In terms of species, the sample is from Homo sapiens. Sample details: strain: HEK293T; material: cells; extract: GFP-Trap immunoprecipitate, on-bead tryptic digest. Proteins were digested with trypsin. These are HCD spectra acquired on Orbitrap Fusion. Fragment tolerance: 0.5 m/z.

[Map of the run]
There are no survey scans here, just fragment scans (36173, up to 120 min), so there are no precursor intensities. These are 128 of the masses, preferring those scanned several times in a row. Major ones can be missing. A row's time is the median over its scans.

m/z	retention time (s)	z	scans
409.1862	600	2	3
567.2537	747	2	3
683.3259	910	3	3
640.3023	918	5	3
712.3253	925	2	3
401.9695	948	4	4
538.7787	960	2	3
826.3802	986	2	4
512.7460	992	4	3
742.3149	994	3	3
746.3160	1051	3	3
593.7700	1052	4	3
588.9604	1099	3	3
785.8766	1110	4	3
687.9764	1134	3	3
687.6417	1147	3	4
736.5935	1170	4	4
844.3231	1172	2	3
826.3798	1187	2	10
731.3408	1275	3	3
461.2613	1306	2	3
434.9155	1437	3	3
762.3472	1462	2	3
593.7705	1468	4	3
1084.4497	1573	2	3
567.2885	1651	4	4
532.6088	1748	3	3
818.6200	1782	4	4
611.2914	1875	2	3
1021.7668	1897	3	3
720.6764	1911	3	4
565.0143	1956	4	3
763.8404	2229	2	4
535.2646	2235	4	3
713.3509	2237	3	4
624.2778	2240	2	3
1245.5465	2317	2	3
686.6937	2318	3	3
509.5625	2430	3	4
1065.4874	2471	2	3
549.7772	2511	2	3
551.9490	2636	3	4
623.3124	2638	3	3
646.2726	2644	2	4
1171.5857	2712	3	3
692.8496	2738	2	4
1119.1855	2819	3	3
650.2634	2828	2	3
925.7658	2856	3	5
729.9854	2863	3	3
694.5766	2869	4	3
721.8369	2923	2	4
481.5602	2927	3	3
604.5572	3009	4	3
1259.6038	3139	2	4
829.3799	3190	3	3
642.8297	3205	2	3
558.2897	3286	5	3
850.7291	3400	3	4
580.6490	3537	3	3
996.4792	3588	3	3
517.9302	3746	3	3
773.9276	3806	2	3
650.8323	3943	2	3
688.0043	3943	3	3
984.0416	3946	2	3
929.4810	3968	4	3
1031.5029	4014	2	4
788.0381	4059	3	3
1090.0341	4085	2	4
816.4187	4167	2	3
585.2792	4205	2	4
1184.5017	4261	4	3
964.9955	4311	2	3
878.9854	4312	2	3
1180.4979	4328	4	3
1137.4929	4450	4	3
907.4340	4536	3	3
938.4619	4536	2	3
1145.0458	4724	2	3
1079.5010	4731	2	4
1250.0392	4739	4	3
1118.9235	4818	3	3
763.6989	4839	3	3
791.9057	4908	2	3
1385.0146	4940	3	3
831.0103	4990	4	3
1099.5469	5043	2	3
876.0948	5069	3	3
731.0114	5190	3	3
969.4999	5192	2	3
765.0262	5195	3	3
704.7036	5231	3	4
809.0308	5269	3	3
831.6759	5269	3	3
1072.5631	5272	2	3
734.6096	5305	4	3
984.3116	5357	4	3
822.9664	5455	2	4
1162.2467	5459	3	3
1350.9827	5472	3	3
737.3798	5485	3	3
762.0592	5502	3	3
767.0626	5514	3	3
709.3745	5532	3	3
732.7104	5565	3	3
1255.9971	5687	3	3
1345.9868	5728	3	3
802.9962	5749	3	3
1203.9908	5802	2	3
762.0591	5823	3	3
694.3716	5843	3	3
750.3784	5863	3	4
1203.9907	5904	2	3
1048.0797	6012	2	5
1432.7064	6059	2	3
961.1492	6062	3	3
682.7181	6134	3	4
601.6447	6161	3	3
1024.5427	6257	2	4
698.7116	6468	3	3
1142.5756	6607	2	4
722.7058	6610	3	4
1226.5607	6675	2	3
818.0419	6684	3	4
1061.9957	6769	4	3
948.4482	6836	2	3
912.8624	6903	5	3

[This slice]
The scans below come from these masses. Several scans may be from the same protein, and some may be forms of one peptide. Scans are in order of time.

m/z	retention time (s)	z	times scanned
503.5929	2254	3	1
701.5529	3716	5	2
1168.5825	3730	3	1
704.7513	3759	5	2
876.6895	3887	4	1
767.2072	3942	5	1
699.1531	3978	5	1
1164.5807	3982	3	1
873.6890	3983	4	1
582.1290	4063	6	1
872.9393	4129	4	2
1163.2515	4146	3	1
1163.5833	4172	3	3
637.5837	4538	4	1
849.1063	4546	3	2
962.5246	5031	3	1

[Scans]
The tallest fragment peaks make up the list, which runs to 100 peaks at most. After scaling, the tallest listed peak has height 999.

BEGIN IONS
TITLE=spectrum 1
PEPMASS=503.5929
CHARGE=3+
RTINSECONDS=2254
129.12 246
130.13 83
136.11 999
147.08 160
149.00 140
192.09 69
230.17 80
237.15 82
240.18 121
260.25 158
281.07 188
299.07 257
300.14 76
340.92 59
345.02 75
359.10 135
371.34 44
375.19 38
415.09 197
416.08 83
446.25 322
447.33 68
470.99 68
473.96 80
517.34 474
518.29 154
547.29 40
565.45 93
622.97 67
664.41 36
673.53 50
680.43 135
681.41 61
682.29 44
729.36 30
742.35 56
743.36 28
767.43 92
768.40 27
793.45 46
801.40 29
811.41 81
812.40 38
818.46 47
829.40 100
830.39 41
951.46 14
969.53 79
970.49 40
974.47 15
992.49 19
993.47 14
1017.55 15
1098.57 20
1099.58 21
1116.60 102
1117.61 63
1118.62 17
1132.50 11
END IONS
Peak identities:
147.08 y1
260.25 y2
446.25 y4
517.34 y5
680.43 y6
340.92 y6^2+
767.43 y7
969.53 y9
1116.60 y10
622.97 y11^2+
742.35 b6
829.40 b7
415.09 b7^2+
992.49 b8
129.12 y1-18
1099.58 y10-17
664.41 y12-18^2+
811.41 b7-18
237.15 a2
136.11 imm(Y)
447.33 y4 M+1
518.29 y5 M+1
681.41 y6 M+1
743.36 b6 M+1
768.40 y7 M+1
830.39 b7 M+1
970.49 y9 M+1
993.47 b8 M+1
1117.61 y10 M+1
Putative IDs:
* YTKFSDSYASVIK (firm)
From: CTP synthase 1 (CTPS1, P17812)

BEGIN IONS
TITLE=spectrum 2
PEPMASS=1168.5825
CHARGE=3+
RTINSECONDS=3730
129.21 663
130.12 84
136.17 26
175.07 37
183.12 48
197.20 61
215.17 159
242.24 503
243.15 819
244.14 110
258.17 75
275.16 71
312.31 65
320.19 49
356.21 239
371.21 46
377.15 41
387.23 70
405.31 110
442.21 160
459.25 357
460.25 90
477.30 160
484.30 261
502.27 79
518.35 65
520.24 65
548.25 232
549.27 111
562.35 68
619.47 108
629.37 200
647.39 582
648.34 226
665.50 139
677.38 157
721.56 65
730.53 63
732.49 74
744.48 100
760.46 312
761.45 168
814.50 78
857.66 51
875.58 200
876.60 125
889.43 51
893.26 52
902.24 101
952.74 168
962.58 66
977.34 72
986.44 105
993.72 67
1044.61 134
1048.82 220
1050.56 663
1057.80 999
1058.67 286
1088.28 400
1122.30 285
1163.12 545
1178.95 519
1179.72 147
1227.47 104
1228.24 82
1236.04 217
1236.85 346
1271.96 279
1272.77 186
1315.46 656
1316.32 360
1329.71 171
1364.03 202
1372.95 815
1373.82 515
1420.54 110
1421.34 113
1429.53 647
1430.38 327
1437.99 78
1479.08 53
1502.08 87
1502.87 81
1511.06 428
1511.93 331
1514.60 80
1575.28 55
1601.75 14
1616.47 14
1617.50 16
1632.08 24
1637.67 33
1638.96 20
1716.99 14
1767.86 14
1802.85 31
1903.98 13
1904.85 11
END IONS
Peak identities:
275.16 y2
477.30 y3
548.25 y4
677.38 y5
814.50 y6
977.34 y7
1329.71 y10
665.50 y10^2+
1802.85 y14
902.24 y14^2+
1903.98 y15
952.74 y15^2+
1057.80 y17^2+
1122.30 y18^2+
1178.95 y19^2+
1236.04 y20^2+
1271.96 y21^2+
1315.46 y22^2+
1372.95 y23^2+
1429.53 y24^2+
1511.06 y25^2+
1050.56 y26^3+
243.15 b2
356.21 b3
484.30 b4
647.39 b5
760.46 b6
875.58 b7
962.58 b8
744.48 b13^2+
1088.28 b19^2+
1479.08 b25^2+
986.44 b25^3+
258.17 y2-17
459.25 y3-18
629.37 b5-18
215.17 a2
619.47 a5
732.49 a6
136.17 imm(Y)
549.27 y4 M+1
648.34 b5 M+1
761.45 b6 M+1
876.60 b7 M+1
1904.85 y15 M+1
Putative IDs:
* LEIKYIDSADLEPITSQEEPVRYHEAW(+15.99)QK (good)
From: CTP synthase 1 (CTPS1, P17812)

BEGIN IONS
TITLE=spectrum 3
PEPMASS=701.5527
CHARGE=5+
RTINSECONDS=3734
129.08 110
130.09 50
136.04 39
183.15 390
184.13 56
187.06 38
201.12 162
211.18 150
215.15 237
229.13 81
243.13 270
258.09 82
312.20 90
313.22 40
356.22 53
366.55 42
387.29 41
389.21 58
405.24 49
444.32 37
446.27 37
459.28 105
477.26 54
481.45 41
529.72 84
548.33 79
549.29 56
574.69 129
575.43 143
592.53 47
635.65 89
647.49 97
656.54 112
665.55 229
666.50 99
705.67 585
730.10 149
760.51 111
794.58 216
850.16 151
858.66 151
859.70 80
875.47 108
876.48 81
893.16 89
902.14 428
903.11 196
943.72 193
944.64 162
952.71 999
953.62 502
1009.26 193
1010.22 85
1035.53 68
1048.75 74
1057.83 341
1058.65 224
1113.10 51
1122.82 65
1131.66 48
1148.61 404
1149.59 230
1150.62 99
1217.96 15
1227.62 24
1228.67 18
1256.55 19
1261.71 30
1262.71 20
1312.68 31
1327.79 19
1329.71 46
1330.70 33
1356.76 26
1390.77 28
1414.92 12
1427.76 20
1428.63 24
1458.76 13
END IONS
The same neutral mass as scan 2, at another charge and at about the same time. The peaks in common include scan 2's b7, y3, y4, y10, y10^2+, y14^2+, y15^2+ and y17^2+.
Peak identities:
477.26 y3
548.33 y4
1329.71 y10
665.55 y10^2+
1458.76 y11
730.10 y11^2+
794.58 y12^2+
858.66 y13^2+
902.14 y14^2+
952.71 y15^2+
635.65 y15^3+
1009.26 y16^2+
1057.83 y17^2+
705.67 y17^3+
243.13 b2
356.22 b3
647.49 b5
760.51 b6
875.47 b7
1148.61 b10
574.69 b10^2+
1261.71 b11
1390.77 b12
129.08 y1-18
258.09 y2-17
459.28 y3-18
1312.68 y10-17
893.16 y14-18^2+
1048.75 y17-18^2+
1113.10 y18-18^2+
1131.66 b10-17
215.15 a2
136.04 imm(Y)
1149.59 b10 M+1
1262.71 b11 M+1
1330.70 y10 M+1
Putative IDs:
* LEIKYIDSADLEPITSQEEPVRYHEAW(+15.99)QK (fair)
From: CTP synthase 1 (CTPS1, P17812), if the peptide is right

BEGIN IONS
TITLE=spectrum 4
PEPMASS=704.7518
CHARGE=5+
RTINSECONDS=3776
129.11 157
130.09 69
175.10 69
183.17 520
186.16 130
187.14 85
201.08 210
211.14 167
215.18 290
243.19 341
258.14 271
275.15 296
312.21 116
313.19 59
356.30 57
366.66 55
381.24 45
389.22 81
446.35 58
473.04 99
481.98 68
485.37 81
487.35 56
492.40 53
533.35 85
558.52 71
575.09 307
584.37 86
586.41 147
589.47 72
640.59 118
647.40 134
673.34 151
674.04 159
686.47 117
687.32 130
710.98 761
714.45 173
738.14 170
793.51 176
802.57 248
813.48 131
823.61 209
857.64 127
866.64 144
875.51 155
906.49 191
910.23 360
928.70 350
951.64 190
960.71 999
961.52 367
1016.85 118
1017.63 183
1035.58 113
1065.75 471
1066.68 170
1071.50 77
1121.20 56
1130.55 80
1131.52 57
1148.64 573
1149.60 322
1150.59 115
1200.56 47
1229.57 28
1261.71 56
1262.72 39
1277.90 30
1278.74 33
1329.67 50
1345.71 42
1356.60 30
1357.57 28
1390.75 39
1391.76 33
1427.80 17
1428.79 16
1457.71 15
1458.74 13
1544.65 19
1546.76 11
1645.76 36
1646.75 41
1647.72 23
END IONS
Relative to scan 2, the neutral mass is about 16.00 Da heavier. Recurring here: that scan's b2, b3, b5, b7 and y2. Shifted by that mass, divided by the ion's charge: that scan's y10^2+ to 673.34, y14^2+ to 910.23, y15^2+ to 960.71, y17^2+ to 1065.75.
Peak identities:
275.15 y2
673.34 y10^2+
738.14 y11^2+
802.57 y12^2+
866.64 y13^2+
910.23 y14^2+
960.71 y15^2+
1016.85 y16^2+
1065.75 y17^2+
710.98 y17^3+
243.19 b2
356.30 b3
647.40 b5
875.51 b7
481.98 b8^2+
1148.64 b10
575.09 b10^2+
1261.71 b11
1390.75 b12
129.11 y1-18
258.14 y2-17
813.48 y6-17
951.64 y15-18^2+
1121.20 y18-18^2+
215.18 a2
857.64 b7-18 or y13-18^2+
1262.72 b11 M+1
1391.76 b12 M+1
Putative IDs:
* LEIKYIDSADLEPITSQEEPVRYHEAW(+31.99)QK (fair)
From: CTP synthase 1 (CTPS1, P17812), if the peptide is right

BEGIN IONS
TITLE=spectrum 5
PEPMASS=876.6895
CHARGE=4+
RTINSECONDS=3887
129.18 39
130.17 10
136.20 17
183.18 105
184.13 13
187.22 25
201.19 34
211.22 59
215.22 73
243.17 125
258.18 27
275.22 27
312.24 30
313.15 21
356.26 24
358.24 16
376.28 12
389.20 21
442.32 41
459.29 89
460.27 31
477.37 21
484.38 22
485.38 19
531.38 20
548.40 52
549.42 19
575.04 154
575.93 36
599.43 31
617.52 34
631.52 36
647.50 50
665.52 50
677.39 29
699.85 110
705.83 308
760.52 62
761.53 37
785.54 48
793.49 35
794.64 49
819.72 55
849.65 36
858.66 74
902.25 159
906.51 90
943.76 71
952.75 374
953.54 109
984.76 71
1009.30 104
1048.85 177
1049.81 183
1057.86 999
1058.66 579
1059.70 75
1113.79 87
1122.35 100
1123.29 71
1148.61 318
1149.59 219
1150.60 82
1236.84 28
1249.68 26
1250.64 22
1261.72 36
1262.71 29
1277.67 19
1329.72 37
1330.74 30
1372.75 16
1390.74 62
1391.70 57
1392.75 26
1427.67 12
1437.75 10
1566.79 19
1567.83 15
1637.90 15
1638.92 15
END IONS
The same neutral mass as scan 2, at another charge, but 3 min later. Shared peaks include that scan's y4, y5, y10, y10^2+, y14^2+, y15^2+, y17^2+ and y18^2+.
Peak identities:
275.22 y2
477.37 y3
548.40 y4
677.39 y5
1329.72 y10
665.52 y10^2+
902.25 y14^2+
952.75 y15^2+
1009.30 y16^2+
1057.86 y17^2+
705.83 y17^3+
1122.35 y18^2+
243.17 b2
356.26 b3
484.38 b4
647.50 b5
760.52 b6
1148.61 b10
575.04 b10^2+
1261.72 b11
631.52 b11^2+
1390.74 b12
258.18 y2-17
459.29 y3-18
215.22 a2
1048.85 y17-18^2+ or y17-17^2+
549.42 y4 M+1
761.53 b6 M+1
1149.59 b10 M+1
1262.71 b11 M+1
1330.74 y10 M+1
1391.70 b12 M+1
Putative IDs:
* LEIKYIDSADLEPITSQEEPVRYHEAW(+15.99)QK (good)
From: CTP synthase 1 (CTPS1, P17812)

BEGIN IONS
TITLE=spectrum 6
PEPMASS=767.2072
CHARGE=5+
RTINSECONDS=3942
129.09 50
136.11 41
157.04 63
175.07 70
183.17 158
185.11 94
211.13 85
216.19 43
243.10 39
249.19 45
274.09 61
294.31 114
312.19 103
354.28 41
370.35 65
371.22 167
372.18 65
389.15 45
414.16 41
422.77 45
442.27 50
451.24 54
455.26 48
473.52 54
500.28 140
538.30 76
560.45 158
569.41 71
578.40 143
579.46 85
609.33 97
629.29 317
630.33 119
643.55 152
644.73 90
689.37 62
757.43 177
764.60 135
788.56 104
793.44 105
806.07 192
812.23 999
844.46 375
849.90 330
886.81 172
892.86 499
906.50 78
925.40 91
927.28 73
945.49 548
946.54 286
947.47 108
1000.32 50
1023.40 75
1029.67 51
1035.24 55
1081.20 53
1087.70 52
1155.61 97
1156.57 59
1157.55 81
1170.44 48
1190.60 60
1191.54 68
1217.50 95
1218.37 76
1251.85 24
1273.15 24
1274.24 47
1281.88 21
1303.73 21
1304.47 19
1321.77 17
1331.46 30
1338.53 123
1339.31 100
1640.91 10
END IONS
Peak identities:
175.07 y1
274.09 y2
371.22 y3
500.28 y4
629.29 y5
757.43 y6
844.46 y7
422.77 y7^2+
945.49 y8
1155.61 y10
578.40 y10^2+
1273.15 y22^2+
185.11 b2
451.24 b4
538.30 b5
609.33 b6
793.44 b8
906.50 b9
1157.55 b11
643.55 b12^2+
764.60 b14^2+
1640.91 b15
1217.50 b22^2+
1338.53 b24^2+
892.86 b24^3+
354.28 y3-17
812.23 b22^3+ or b15-18^2+
136.11 imm(Y)
630.33 y5 M+1
946.54 y8 M+1
1156.57 y10 M+1
Putative IDs:
* ALEHSALAINHKLEIKYIDSADLEPITSQEEPVR as its M+2 isotope (firm)
From: CTP synthase 1 (CTPS1, P17812)

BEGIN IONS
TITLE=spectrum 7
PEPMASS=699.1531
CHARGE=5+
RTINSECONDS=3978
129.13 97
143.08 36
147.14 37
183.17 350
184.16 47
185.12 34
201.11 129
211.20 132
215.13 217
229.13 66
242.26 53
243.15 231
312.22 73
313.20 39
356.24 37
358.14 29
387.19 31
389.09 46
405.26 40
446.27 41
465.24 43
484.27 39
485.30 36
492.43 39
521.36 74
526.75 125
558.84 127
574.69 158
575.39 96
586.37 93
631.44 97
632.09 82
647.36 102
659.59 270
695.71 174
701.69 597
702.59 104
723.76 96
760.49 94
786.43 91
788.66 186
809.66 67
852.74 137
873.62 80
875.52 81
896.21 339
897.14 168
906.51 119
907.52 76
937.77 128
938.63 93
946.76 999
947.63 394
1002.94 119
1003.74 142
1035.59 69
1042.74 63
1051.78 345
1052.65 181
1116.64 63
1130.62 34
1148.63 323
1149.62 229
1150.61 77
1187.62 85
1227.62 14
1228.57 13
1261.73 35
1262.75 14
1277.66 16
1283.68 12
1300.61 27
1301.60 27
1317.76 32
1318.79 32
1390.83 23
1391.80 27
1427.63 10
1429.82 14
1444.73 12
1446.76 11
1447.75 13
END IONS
Compared with scan 2, this peptide measures about 12.00 Da lighter. Shared peaks include that scan's b2, b3, b4, b5, b6 and b7. Shifted by that mass, divided by the ion's charge: scan 2's y3 to 465.24, y10 to 1317.76, y10^2+ to 659.59, y14^2+ to 896.21, y15^2+ to 946.76.
Peak identities:
147.14 y1
465.24 y3
1317.76 y10
659.59 y10^2+
1446.76 y11
723.76 y11^2+
788.66 y12^2+
852.74 y13^2+
896.21 y14^2+
946.76 y15^2+
1002.94 y16^2+
1051.78 y17^2+
701.69 y17^3+
243.15 b2
356.24 b3
484.27 b4
647.36 b5
760.49 b6
875.52 b7
1148.63 b10
574.69 b10^2+
1261.73 b11
1390.83 b12
129.13 y1-18
1130.62 b10-18
215.13 a2
631.44 b11^2+ or y15^3+
1149.62 b10 M+1
1262.75 b11 M+1
1318.79 y10 M+1
Putative IDs:
* LEIKYIDSADLEPITSQEEPVRYHEAW(+3.99)QK (good)
From: CTP synthase 1 (CTPS1, P17812)

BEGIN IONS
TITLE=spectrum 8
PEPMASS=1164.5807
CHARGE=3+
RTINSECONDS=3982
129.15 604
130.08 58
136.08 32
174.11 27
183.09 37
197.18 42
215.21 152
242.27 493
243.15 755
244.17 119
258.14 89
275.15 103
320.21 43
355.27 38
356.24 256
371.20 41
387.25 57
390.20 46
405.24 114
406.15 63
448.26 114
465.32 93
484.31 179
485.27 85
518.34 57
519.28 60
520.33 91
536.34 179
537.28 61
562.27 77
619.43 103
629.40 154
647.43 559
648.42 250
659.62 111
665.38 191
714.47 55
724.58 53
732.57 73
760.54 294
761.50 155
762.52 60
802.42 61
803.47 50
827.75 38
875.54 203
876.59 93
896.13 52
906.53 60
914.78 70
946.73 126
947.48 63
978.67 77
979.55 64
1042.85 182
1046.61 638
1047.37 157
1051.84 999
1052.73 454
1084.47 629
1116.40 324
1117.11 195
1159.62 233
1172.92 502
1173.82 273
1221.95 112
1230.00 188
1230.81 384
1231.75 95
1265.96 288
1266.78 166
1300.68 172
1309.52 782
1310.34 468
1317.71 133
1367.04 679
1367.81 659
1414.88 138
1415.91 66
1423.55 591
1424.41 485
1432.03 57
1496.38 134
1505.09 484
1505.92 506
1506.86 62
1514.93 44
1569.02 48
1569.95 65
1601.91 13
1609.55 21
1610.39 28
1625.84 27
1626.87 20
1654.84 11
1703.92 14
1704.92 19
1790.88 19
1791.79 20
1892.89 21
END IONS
The same neutral mass as scan 7, in a different charge state and at about the same time. Shared peaks include that scan's b6, b7, y3, y10, y10^2+, y14^2+, y15^2+ and y17^2+.
Peak identities:
275.15 y2
465.32 y3
536.34 y4
665.38 y5
802.42 y6
1317.71 y10
659.62 y10^2+
1703.92 y13
1790.88 y14
896.13 y14^2+
946.73 y15^2+
1051.84 y17^2+
1116.40 y18^2+
1172.92 y19^2+
1230.00 y20^2+
1265.96 y21^2+
1309.52 y22^2+
1367.04 y23^2+
1423.55 y24^2+
1505.09 y25^2+
1569.02 y26^2+
1046.61 y26^3+
243.15 b2
356.24 b3
484.31 b4
647.43 b5
760.54 b6
875.54 b7
1609.55 b27^2+
129.15 y1-18
258.14 y2-17
448.26 y3-17
518.34 y4-18
519.28 y4-17
947.48 y7-18
629.40 b5-18
215.21 a2
619.43 a5
732.57 a6
136.08 imm(Y)
537.28 y4 M+1
648.42 b5 M+1
761.50 b6 M+1
876.59 b7 M+1
1791.79 y14 M+1
Putative IDs:
* LEIKYIDSADLEPITSQEEPVRYHEAW(+3.99)QK (good)
From: CTP synthase 1 (CTPS1, P17812)

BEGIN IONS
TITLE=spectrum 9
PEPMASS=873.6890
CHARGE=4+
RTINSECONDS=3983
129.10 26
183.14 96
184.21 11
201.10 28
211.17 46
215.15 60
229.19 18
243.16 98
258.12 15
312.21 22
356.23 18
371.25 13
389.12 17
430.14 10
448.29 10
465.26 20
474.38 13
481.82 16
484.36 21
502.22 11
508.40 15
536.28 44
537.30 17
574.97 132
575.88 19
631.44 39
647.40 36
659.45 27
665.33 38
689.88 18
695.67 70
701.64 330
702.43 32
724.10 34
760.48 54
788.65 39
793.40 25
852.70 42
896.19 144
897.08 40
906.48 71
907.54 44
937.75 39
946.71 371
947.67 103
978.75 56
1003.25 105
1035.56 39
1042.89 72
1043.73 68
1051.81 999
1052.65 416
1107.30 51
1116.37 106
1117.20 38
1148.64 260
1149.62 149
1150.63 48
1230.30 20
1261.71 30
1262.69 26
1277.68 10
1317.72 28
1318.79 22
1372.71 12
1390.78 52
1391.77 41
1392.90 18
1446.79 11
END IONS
The same neutral mass as scan 7, in a different charge state and at about the same time. Shared peaks include that scan's y10^2+, y11^2+, y12^2+, y14^2+, y15^2+, y16^2+, y17^2+ and y17^3+.
Peak identities:
465.26 y3
536.28 y4
665.33 y5
1317.72 y10
659.45 y10^2+
724.10 y11^2+
788.65 y12^2+
896.19 y14^2+
946.71 y15^2+
1003.25 y16^2+
1051.81 y17^2+
701.64 y17^3+
1116.37 y18^2+
1230.30 y20^2+
243.16 b2
356.23 b3
484.36 b4
647.40 b5
760.48 b6
1148.64 b10
574.97 b10^2+
1261.71 b11
1390.78 b12
129.10 y1-18
215.15 a2
537.30 y4 M+1
1149.62 b10 M+1
1262.69 b11 M+1
1318.79 y10 M+1
1391.77 b12 M+1
Putative IDs:
* LEIKYIDSADLEPITSQEEPVRYHEAW(+3.99)QK (good)
From: CTP synthase 1 (CTPS1, P17812)

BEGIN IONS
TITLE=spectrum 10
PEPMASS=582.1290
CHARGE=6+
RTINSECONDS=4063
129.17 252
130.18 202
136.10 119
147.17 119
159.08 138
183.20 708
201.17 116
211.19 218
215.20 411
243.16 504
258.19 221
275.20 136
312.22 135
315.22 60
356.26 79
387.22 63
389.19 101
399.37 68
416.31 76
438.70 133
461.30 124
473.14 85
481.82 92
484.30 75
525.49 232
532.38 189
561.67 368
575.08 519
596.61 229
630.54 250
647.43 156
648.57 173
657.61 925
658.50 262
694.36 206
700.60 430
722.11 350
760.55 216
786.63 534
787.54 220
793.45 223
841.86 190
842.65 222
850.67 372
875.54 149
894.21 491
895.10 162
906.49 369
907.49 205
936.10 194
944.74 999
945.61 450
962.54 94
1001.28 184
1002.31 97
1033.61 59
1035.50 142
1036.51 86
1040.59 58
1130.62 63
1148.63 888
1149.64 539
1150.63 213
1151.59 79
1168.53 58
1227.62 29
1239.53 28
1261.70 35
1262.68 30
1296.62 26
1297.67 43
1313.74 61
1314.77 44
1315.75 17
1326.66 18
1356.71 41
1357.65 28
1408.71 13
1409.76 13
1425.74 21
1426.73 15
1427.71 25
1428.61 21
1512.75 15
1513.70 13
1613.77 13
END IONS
Compared with scan 8, the neutral mass is about 3.99 Da lighter. Recurring here: that scan's b2, b3, b4, b5, b6, b7 and y2. Moved by the same mass, divided by the ion's charge: scan 8's y3 to 461.30, y4 to 532.38, y10 to 1313.74, y10^2+ to 657.61, y14^2+ to 894.21.
Peak identities:
147.17 y1
275.20 y2
461.30 y3
532.38 y4
1313.74 y10
657.61 y10^2+
722.11 y11^2+
786.63 y12^2+
850.67 y13^2+
894.21 y14^2+
596.61 y14^3+
944.74 y15^2+
1001.28 y16^2+
243.16 b2
356.26 b3
484.30 b4
647.43 b5
760.55 b6
875.54 b7
962.54 b8
1033.61 b9
1148.63 b10
575.08 b10^2+
1261.70 b11
129.17 y1-18
258.19 y2-17
1296.62 y10-17
1425.74 y11-17
1040.59 y17-18^2+
1130.62 b10-18
215.20 a2
136.10 imm(Y)
159.08 imm(W)
1149.64 b10 M+1
1262.68 b11 M+1
1314.77 y10 M+1
1426.73 y11-17 M+1
Putative IDs:
* LEIKYIDSADLEPITSQEEPVRYHEAWQK (firm)
From: CTP synthase 1 (CTPS1, P17812)

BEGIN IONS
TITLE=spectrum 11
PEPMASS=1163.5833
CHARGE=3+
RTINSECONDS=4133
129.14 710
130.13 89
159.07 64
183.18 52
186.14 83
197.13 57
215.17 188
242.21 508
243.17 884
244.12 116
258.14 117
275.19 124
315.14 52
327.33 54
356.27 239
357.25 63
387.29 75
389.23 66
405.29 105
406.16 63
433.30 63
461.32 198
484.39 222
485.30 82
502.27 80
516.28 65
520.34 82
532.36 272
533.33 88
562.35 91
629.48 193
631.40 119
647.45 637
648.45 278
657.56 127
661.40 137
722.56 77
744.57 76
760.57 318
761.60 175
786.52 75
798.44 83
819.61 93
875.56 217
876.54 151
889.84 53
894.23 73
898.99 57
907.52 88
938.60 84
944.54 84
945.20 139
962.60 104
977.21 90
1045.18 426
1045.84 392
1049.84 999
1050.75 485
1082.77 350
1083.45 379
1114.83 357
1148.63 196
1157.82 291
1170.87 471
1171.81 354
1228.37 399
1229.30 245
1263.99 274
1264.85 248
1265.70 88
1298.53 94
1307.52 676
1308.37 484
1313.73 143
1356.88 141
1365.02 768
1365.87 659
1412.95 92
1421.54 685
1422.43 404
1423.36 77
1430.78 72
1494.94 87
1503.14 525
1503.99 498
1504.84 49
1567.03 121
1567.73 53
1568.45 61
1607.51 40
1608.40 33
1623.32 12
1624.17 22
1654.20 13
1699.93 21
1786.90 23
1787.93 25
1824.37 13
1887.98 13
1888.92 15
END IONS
Compared with scan 10, this peptide measures about 1.00 Da heavier. Shared peaks include scan 10's b10, y2, y3, y4, y10, y10^2+, y12^2+ and y15^2+.
Peak identities:
275.19 y2
461.32 y3
532.36 y4
661.40 y5
798.44 y6
1313.73 y10
657.56 y10^2+
786.52 y12^2+
1888.92 y15
945.20 y15^2+
1049.84 y17^2+
1114.83 y18^2+
1170.87 y19^2+
1228.37 y20^2+
819.61 y20^3+
1307.52 y22^2+
1365.02 y23^2+
1421.54 y24^2+
1503.14 y25^2+
1567.73 y26^2+
1624.17 y27^2+
243.17 b2
356.27 b3
484.39 b4
647.45 b5
760.57 b6
875.56 b7
962.60 b8
1148.63 b10
631.40 b11^2+
744.57 b13^2+
129.14 y1-18
258.14 y2-17
1412.95 y24-18^2+
629.48 b5-18
215.17 a2
944.54 b8-18 or y7-17
1157.82 p-18^3+
159.07 imm(W)
357.25 b3 M+1
485.30 b4 M+1
533.33 y4 M+1
648.45 b5 M+1
761.60 b6 M+1
876.54 b7 M+1
Putative IDs:
* LEIKYIDSADLEPITSQ(+0.98)EEPVRYHEAWQK (good)
From: CTP synthase 1 (CTPS1, P17812)

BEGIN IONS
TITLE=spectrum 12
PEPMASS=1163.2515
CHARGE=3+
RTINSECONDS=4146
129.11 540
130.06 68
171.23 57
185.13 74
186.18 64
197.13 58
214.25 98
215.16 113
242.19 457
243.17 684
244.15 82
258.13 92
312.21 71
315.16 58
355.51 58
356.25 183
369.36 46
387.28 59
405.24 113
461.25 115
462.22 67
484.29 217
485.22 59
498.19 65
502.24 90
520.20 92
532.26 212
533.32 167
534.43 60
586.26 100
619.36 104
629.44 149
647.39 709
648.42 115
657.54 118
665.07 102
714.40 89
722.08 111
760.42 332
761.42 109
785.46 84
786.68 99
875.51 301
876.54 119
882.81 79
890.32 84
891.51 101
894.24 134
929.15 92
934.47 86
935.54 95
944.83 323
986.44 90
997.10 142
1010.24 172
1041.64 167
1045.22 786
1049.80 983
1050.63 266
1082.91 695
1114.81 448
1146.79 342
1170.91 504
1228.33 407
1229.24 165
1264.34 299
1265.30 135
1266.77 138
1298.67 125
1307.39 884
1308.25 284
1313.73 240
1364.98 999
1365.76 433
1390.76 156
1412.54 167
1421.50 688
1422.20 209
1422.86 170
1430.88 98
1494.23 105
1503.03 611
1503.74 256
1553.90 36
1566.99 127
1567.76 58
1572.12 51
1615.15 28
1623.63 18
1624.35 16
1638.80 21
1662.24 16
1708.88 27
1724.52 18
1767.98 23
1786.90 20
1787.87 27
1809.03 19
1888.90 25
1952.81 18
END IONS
The same neutral mass as scan 10, in a different charge state. The peaks in common include that scan's y3, y4, y10, y10^2+, y11^2+, y12^2+, y14^2+ and y15^2+.
Peak identities:
461.25 y3
532.26 y4
1313.73 y10
657.54 y10^2+
722.08 y11^2+
786.68 y12^2+
1786.90 y14
894.24 y14^2+
944.83 y15^2+
1049.80 y17^2+
1170.91 y19^2+
1228.33 y20^2+
1307.39 y22^2+
1364.98 y23^2+
1421.50 y24^2+
1503.03 y25^2+
1566.99 y26^2+
1045.22 y26^3+
1082.91 y27^3+
243.17 b2
356.25 b3
484.29 b4
647.39 b5
760.42 b6
875.51 b7
1390.76 b12
1264.34 b22^2+
986.44 b25^3+
1010.24 b26^3+
1114.81 b28^3+
129.11 y1-18
258.13 y2-17
1553.90 y12-18
935.54 y15-18^2+
629.44 b5-18
215.16 a2
619.36 a5
485.22 b4 M+1
648.42 b5 M+1
761.42 b6 M+1
876.54 b7 M+1
1787.87 y14 M+1
Putative IDs:
* LEIKYIDSADLEPITSQEEPVRYHEAWQK (firm)
From: CTP synthase 1 (CTPS1, P17812)

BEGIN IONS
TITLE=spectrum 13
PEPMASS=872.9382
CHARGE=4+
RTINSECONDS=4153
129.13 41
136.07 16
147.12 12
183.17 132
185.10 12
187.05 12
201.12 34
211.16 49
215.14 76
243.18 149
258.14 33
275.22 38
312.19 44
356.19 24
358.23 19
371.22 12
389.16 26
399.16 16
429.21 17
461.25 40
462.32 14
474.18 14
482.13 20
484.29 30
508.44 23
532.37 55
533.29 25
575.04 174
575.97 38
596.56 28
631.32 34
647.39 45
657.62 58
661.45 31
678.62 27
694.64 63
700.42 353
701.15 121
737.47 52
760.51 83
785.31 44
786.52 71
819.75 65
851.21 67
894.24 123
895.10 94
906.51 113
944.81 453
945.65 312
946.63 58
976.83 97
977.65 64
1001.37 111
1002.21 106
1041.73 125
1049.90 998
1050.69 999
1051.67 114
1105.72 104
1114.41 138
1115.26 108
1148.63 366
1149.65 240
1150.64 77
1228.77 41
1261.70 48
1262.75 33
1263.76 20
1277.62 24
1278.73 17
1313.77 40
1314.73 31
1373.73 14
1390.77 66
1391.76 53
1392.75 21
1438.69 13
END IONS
Same neutral mass as scan 11, in a different charge state and at about the same time. Recurring here: scan 11's y5, y10, y10^2+, y12^2+, y15^2+, y17^2+, y18^2+ and y20^2+.
Peak identities:
147.12 y1
275.22 y2
461.25 y3
532.37 y4
661.45 y5
1313.77 y10
657.62 y10^2+
786.52 y12^2+
944.81 y15^2+
1001.37 y16^2+
1049.90 y17^2+
700.42 y17^3+
1114.41 y18^2+
1228.77 y20^2+
243.18 b2
356.19 b3
484.29 b4
647.39 b5
760.51 b6
1148.63 b10
575.04 b10^2+
1261.70 b11
631.32 b11^2+
1390.77 b12
258.14 y2-17
1105.72 y18-18^2+
215.14 a2
136.07 imm(Y)
462.32 y3 M+1
533.29 y4 M+1
1149.65 b10 M+1
1262.75 b11 M+1
1314.73 y10 M+1
1391.76 b12 M+1
Putative IDs:
* LEIKYIDSADLEPITSQ(+0.98)EEPVRYHEAWQK (tentative)
* LEIKYIDSADLEPITSQEEPVR(+0.98)YHEAWQK (speculative)
The doubt is over which residue is modified.
From: CTP synthase 1 (CTPS1, P17812)

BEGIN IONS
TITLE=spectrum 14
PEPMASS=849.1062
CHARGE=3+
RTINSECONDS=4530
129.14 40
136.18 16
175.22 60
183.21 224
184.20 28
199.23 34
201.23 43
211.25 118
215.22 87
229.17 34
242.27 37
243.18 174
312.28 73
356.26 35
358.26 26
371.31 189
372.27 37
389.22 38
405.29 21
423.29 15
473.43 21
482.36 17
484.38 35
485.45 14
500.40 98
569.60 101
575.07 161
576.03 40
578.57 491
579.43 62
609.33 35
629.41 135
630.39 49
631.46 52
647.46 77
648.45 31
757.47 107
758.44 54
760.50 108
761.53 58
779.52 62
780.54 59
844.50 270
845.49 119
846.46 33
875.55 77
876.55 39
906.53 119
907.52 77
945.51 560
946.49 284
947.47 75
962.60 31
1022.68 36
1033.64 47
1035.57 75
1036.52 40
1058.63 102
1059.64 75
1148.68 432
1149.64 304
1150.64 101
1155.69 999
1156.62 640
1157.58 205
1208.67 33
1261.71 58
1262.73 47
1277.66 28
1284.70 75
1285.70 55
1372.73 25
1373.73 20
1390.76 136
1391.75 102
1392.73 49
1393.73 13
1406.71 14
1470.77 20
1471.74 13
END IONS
Relative to scan 10, this peptide measures about 942.43 Da lighter. Recurring here: that scan's b5, b6, b7, b8, b9, b10, b10^2+ and b11. Moved by the same mass: that scan's y10 to 371.31 (y3 here).
Peak identities:
175.22 y1
371.31 y3
500.40 y4
629.41 y5
757.47 y6
844.50 y7
945.51 y8
1058.63 y9
1155.69 y10
578.57 y10^2+
1284.70 y11
243.18 b2
356.26 b3
484.38 b4
647.46 b5
760.50 b6
875.55 b7
962.60 b8
1033.64 b9
1148.68 b10
575.07 b10^2+
1261.71 b11
631.46 b11^2+
1390.76 b12
1022.68 y18-18^2+
1372.73 b12-18
1470.77 b13-17
215.22 a2
136.18 imm(Y)
372.27 y3 M+1
485.45 b4 M+1
648.45 b5 M+1
758.44 y6 M+1
761.53 b6 M+1
845.49 y7 M+1
876.55 b7 M+1
946.49 y8 M+1
1059.64 y9 M+1
1149.64 b10 M+1
1156.62 y10 M+1
1262.73 b11 M+1
1285.70 y11 M+1
1391.75 b12 M+1
1471.74 b13-17 M+1
Putative IDs:
* LEIKYIDSADLEPITSQEEPVR (firm)
From: CTP synthase 1 (CTPS1, P17812)

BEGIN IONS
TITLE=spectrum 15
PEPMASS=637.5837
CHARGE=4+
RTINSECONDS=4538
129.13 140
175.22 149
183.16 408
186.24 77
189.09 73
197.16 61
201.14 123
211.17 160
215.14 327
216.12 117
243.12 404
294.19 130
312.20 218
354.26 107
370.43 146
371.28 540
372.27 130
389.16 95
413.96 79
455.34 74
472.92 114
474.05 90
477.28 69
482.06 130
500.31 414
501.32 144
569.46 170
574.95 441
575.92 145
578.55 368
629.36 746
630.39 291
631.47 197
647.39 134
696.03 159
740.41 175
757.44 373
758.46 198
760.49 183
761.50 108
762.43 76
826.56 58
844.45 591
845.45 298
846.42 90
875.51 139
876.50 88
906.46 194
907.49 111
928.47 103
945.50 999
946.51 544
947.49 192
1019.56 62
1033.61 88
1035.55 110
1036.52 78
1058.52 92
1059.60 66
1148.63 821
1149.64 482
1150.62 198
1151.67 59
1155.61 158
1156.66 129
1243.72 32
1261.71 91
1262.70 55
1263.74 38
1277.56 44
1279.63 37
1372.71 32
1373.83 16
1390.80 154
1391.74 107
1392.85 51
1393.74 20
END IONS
Peak identities:
175.22 y1
371.28 y3
186.24 y3^2+
500.31 y4
629.36 y5
757.44 y6
844.45 y7
945.50 y8
1058.52 y9
1155.61 y10
578.55 y10^2+
243.12 b2
647.39 b5
760.49 b6
875.51 b7
482.06 b8^2+
1033.61 b9
1148.63 b10
574.95 b10^2+
1261.71 b11
1390.80 b12
696.03 b12^2+
354.26 y3-17
740.41 y6-17
826.56 y7-18
928.47 y8-17
1243.72 b11-18
1372.71 b12-18
215.14 a2
372.27 y3 M+1
501.32 y4 M+1
758.46 y6 M+1
761.50 b6 M+1
845.45 y7 M+1
876.50 b7 M+1
946.51 y8 M+1
1059.60 y9 M+1
1149.64 b10 M+1
1156.66 y10 M+1
1262.70 b11 M+1
1373.83 b12-18 M+1
1391.74 b12 M+1
Putative IDs:
* LEIKYIDSADLEPITSQEEPVR as its M+2 isotope (firm)
From: CTP synthase 1 (CTPS1, P17812)

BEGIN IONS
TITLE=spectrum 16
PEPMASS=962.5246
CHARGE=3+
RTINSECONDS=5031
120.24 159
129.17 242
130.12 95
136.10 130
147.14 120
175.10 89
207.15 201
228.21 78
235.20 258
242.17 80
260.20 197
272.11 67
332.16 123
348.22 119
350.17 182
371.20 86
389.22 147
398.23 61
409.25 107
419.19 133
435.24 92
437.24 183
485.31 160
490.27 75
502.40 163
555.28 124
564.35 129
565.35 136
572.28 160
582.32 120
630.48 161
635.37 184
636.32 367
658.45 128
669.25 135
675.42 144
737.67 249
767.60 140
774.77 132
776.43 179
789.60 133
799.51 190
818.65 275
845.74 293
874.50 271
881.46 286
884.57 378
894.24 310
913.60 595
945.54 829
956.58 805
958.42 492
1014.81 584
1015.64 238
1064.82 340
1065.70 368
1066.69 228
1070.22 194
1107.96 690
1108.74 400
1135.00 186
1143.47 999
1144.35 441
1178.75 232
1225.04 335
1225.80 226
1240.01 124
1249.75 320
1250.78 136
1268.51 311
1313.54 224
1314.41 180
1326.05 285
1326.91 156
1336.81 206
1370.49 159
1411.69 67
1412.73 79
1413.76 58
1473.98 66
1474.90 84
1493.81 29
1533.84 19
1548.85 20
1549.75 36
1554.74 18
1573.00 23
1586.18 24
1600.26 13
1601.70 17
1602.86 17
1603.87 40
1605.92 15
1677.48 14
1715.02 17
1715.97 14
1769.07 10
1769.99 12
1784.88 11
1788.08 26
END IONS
Peak identities:
147.14 y1
260.20 y2
389.22 y3
502.40 y4
630.48 y5
767.60 y6
881.46 y7
1065.70 y9
1178.75 y10
1249.75 y11
1336.81 y12
1473.98 y13
737.67 y13^2+
894.24 y16^2+
958.42 y17^2+
1014.81 y18^2+
1107.96 y20^2+
1143.47 y21^2+
1225.04 y22^2+
1268.51 y23^2+
1326.05 y24^2+
884.57 y24^3+
235.20 b2
350.17 b3
437.24 b4
1411.69 b13
1548.85 b14
774.77 b14^2+
818.65 b15^2+
1313.54 b24^2+
129.17 y1-18
242.17 y2-18
371.20 y3-18
485.31 y4-17
332.16 b3-18
419.19 b4-18
582.32 b5-18
207.15 a2
409.25 a4
572.28 a5
913.60 b25^3+ or y25^3+
956.58 p-18^3+
120.24 imm(F)
136.10 imm(Y)
1066.69 y9 M+1
1250.78 y11 M+1
Putative IDs:
* FSDSYASVIKALEHSALAINHKLEIK as its M+1 isotope (firm)
From: CTP synthase 1 (CTPS1, P17812)

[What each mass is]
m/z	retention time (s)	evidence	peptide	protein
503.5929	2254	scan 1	YTKFSDSYASVIK	CTPS1
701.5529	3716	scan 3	LEIKYIDSADLEPITSQEEPVRYHEAW(+15.99)QK (uncertain)	CTPS1, if the peptide is right
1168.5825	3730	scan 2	LEIKYIDSADLEPITSQEEPVRYHEAW(+15.99)QK	CTPS1
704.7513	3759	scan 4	LEIKYIDSADLEPITSQEEPVRYHEAW(+31.99)QK (uncertain)	CTPS1, if the peptide is right
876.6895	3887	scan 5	LEIKYIDSADLEPITSQEEPVRYHEAW(+15.99)QK	CTPS1
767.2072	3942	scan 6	ALEHSALAINHKLEIKYIDSADLEPITSQEEPVR as its M+2 isotope	CTPS1
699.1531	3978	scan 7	LEIKYIDSADLEPITSQEEPVRYHEAW(+3.99)QK	CTPS1
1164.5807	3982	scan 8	LEIKYIDSADLEPITSQEEPVRYHEAW(+3.99)QK	CTPS1
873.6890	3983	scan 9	LEIKYIDSADLEPITSQEEPVRYHEAW(+3.99)QK	CTPS1
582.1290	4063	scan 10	LEIKYIDSADLEPITSQEEPVRYHEAWQK	CTPS1
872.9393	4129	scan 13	LEIKYIDSADLEPITSQ(+0.98)EEPVRYHEAWQK (site uncertain)	CTPS1
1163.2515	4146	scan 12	LEIKYIDSADLEPITSQEEPVRYHEAWQK	CTPS1
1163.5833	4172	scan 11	LEIKYIDSADLEPITSQ(+0.98)EEPVRYHEAWQK	CTPS1
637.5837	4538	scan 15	LEIKYIDSADLEPITSQEEPVR as its M+2 isotope	CTPS1
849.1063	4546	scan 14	LEIKYIDSADLEPITSQEEPVR	CTPS1
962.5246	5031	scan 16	FSDSYASVIKALEHSALAINHKLEIK as its M+1 isotope	CTPS1

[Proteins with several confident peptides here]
- Scans 1, 2, 5, 6, 7, 8, 9, 10, 11, 12, 13, 14, 15 and 16: 5 peptides of CTP synthase 1 (CTPS1, P17812). These scans cover residues 307-360 of its 591 residues. Scans 3 and 4 may belong here too.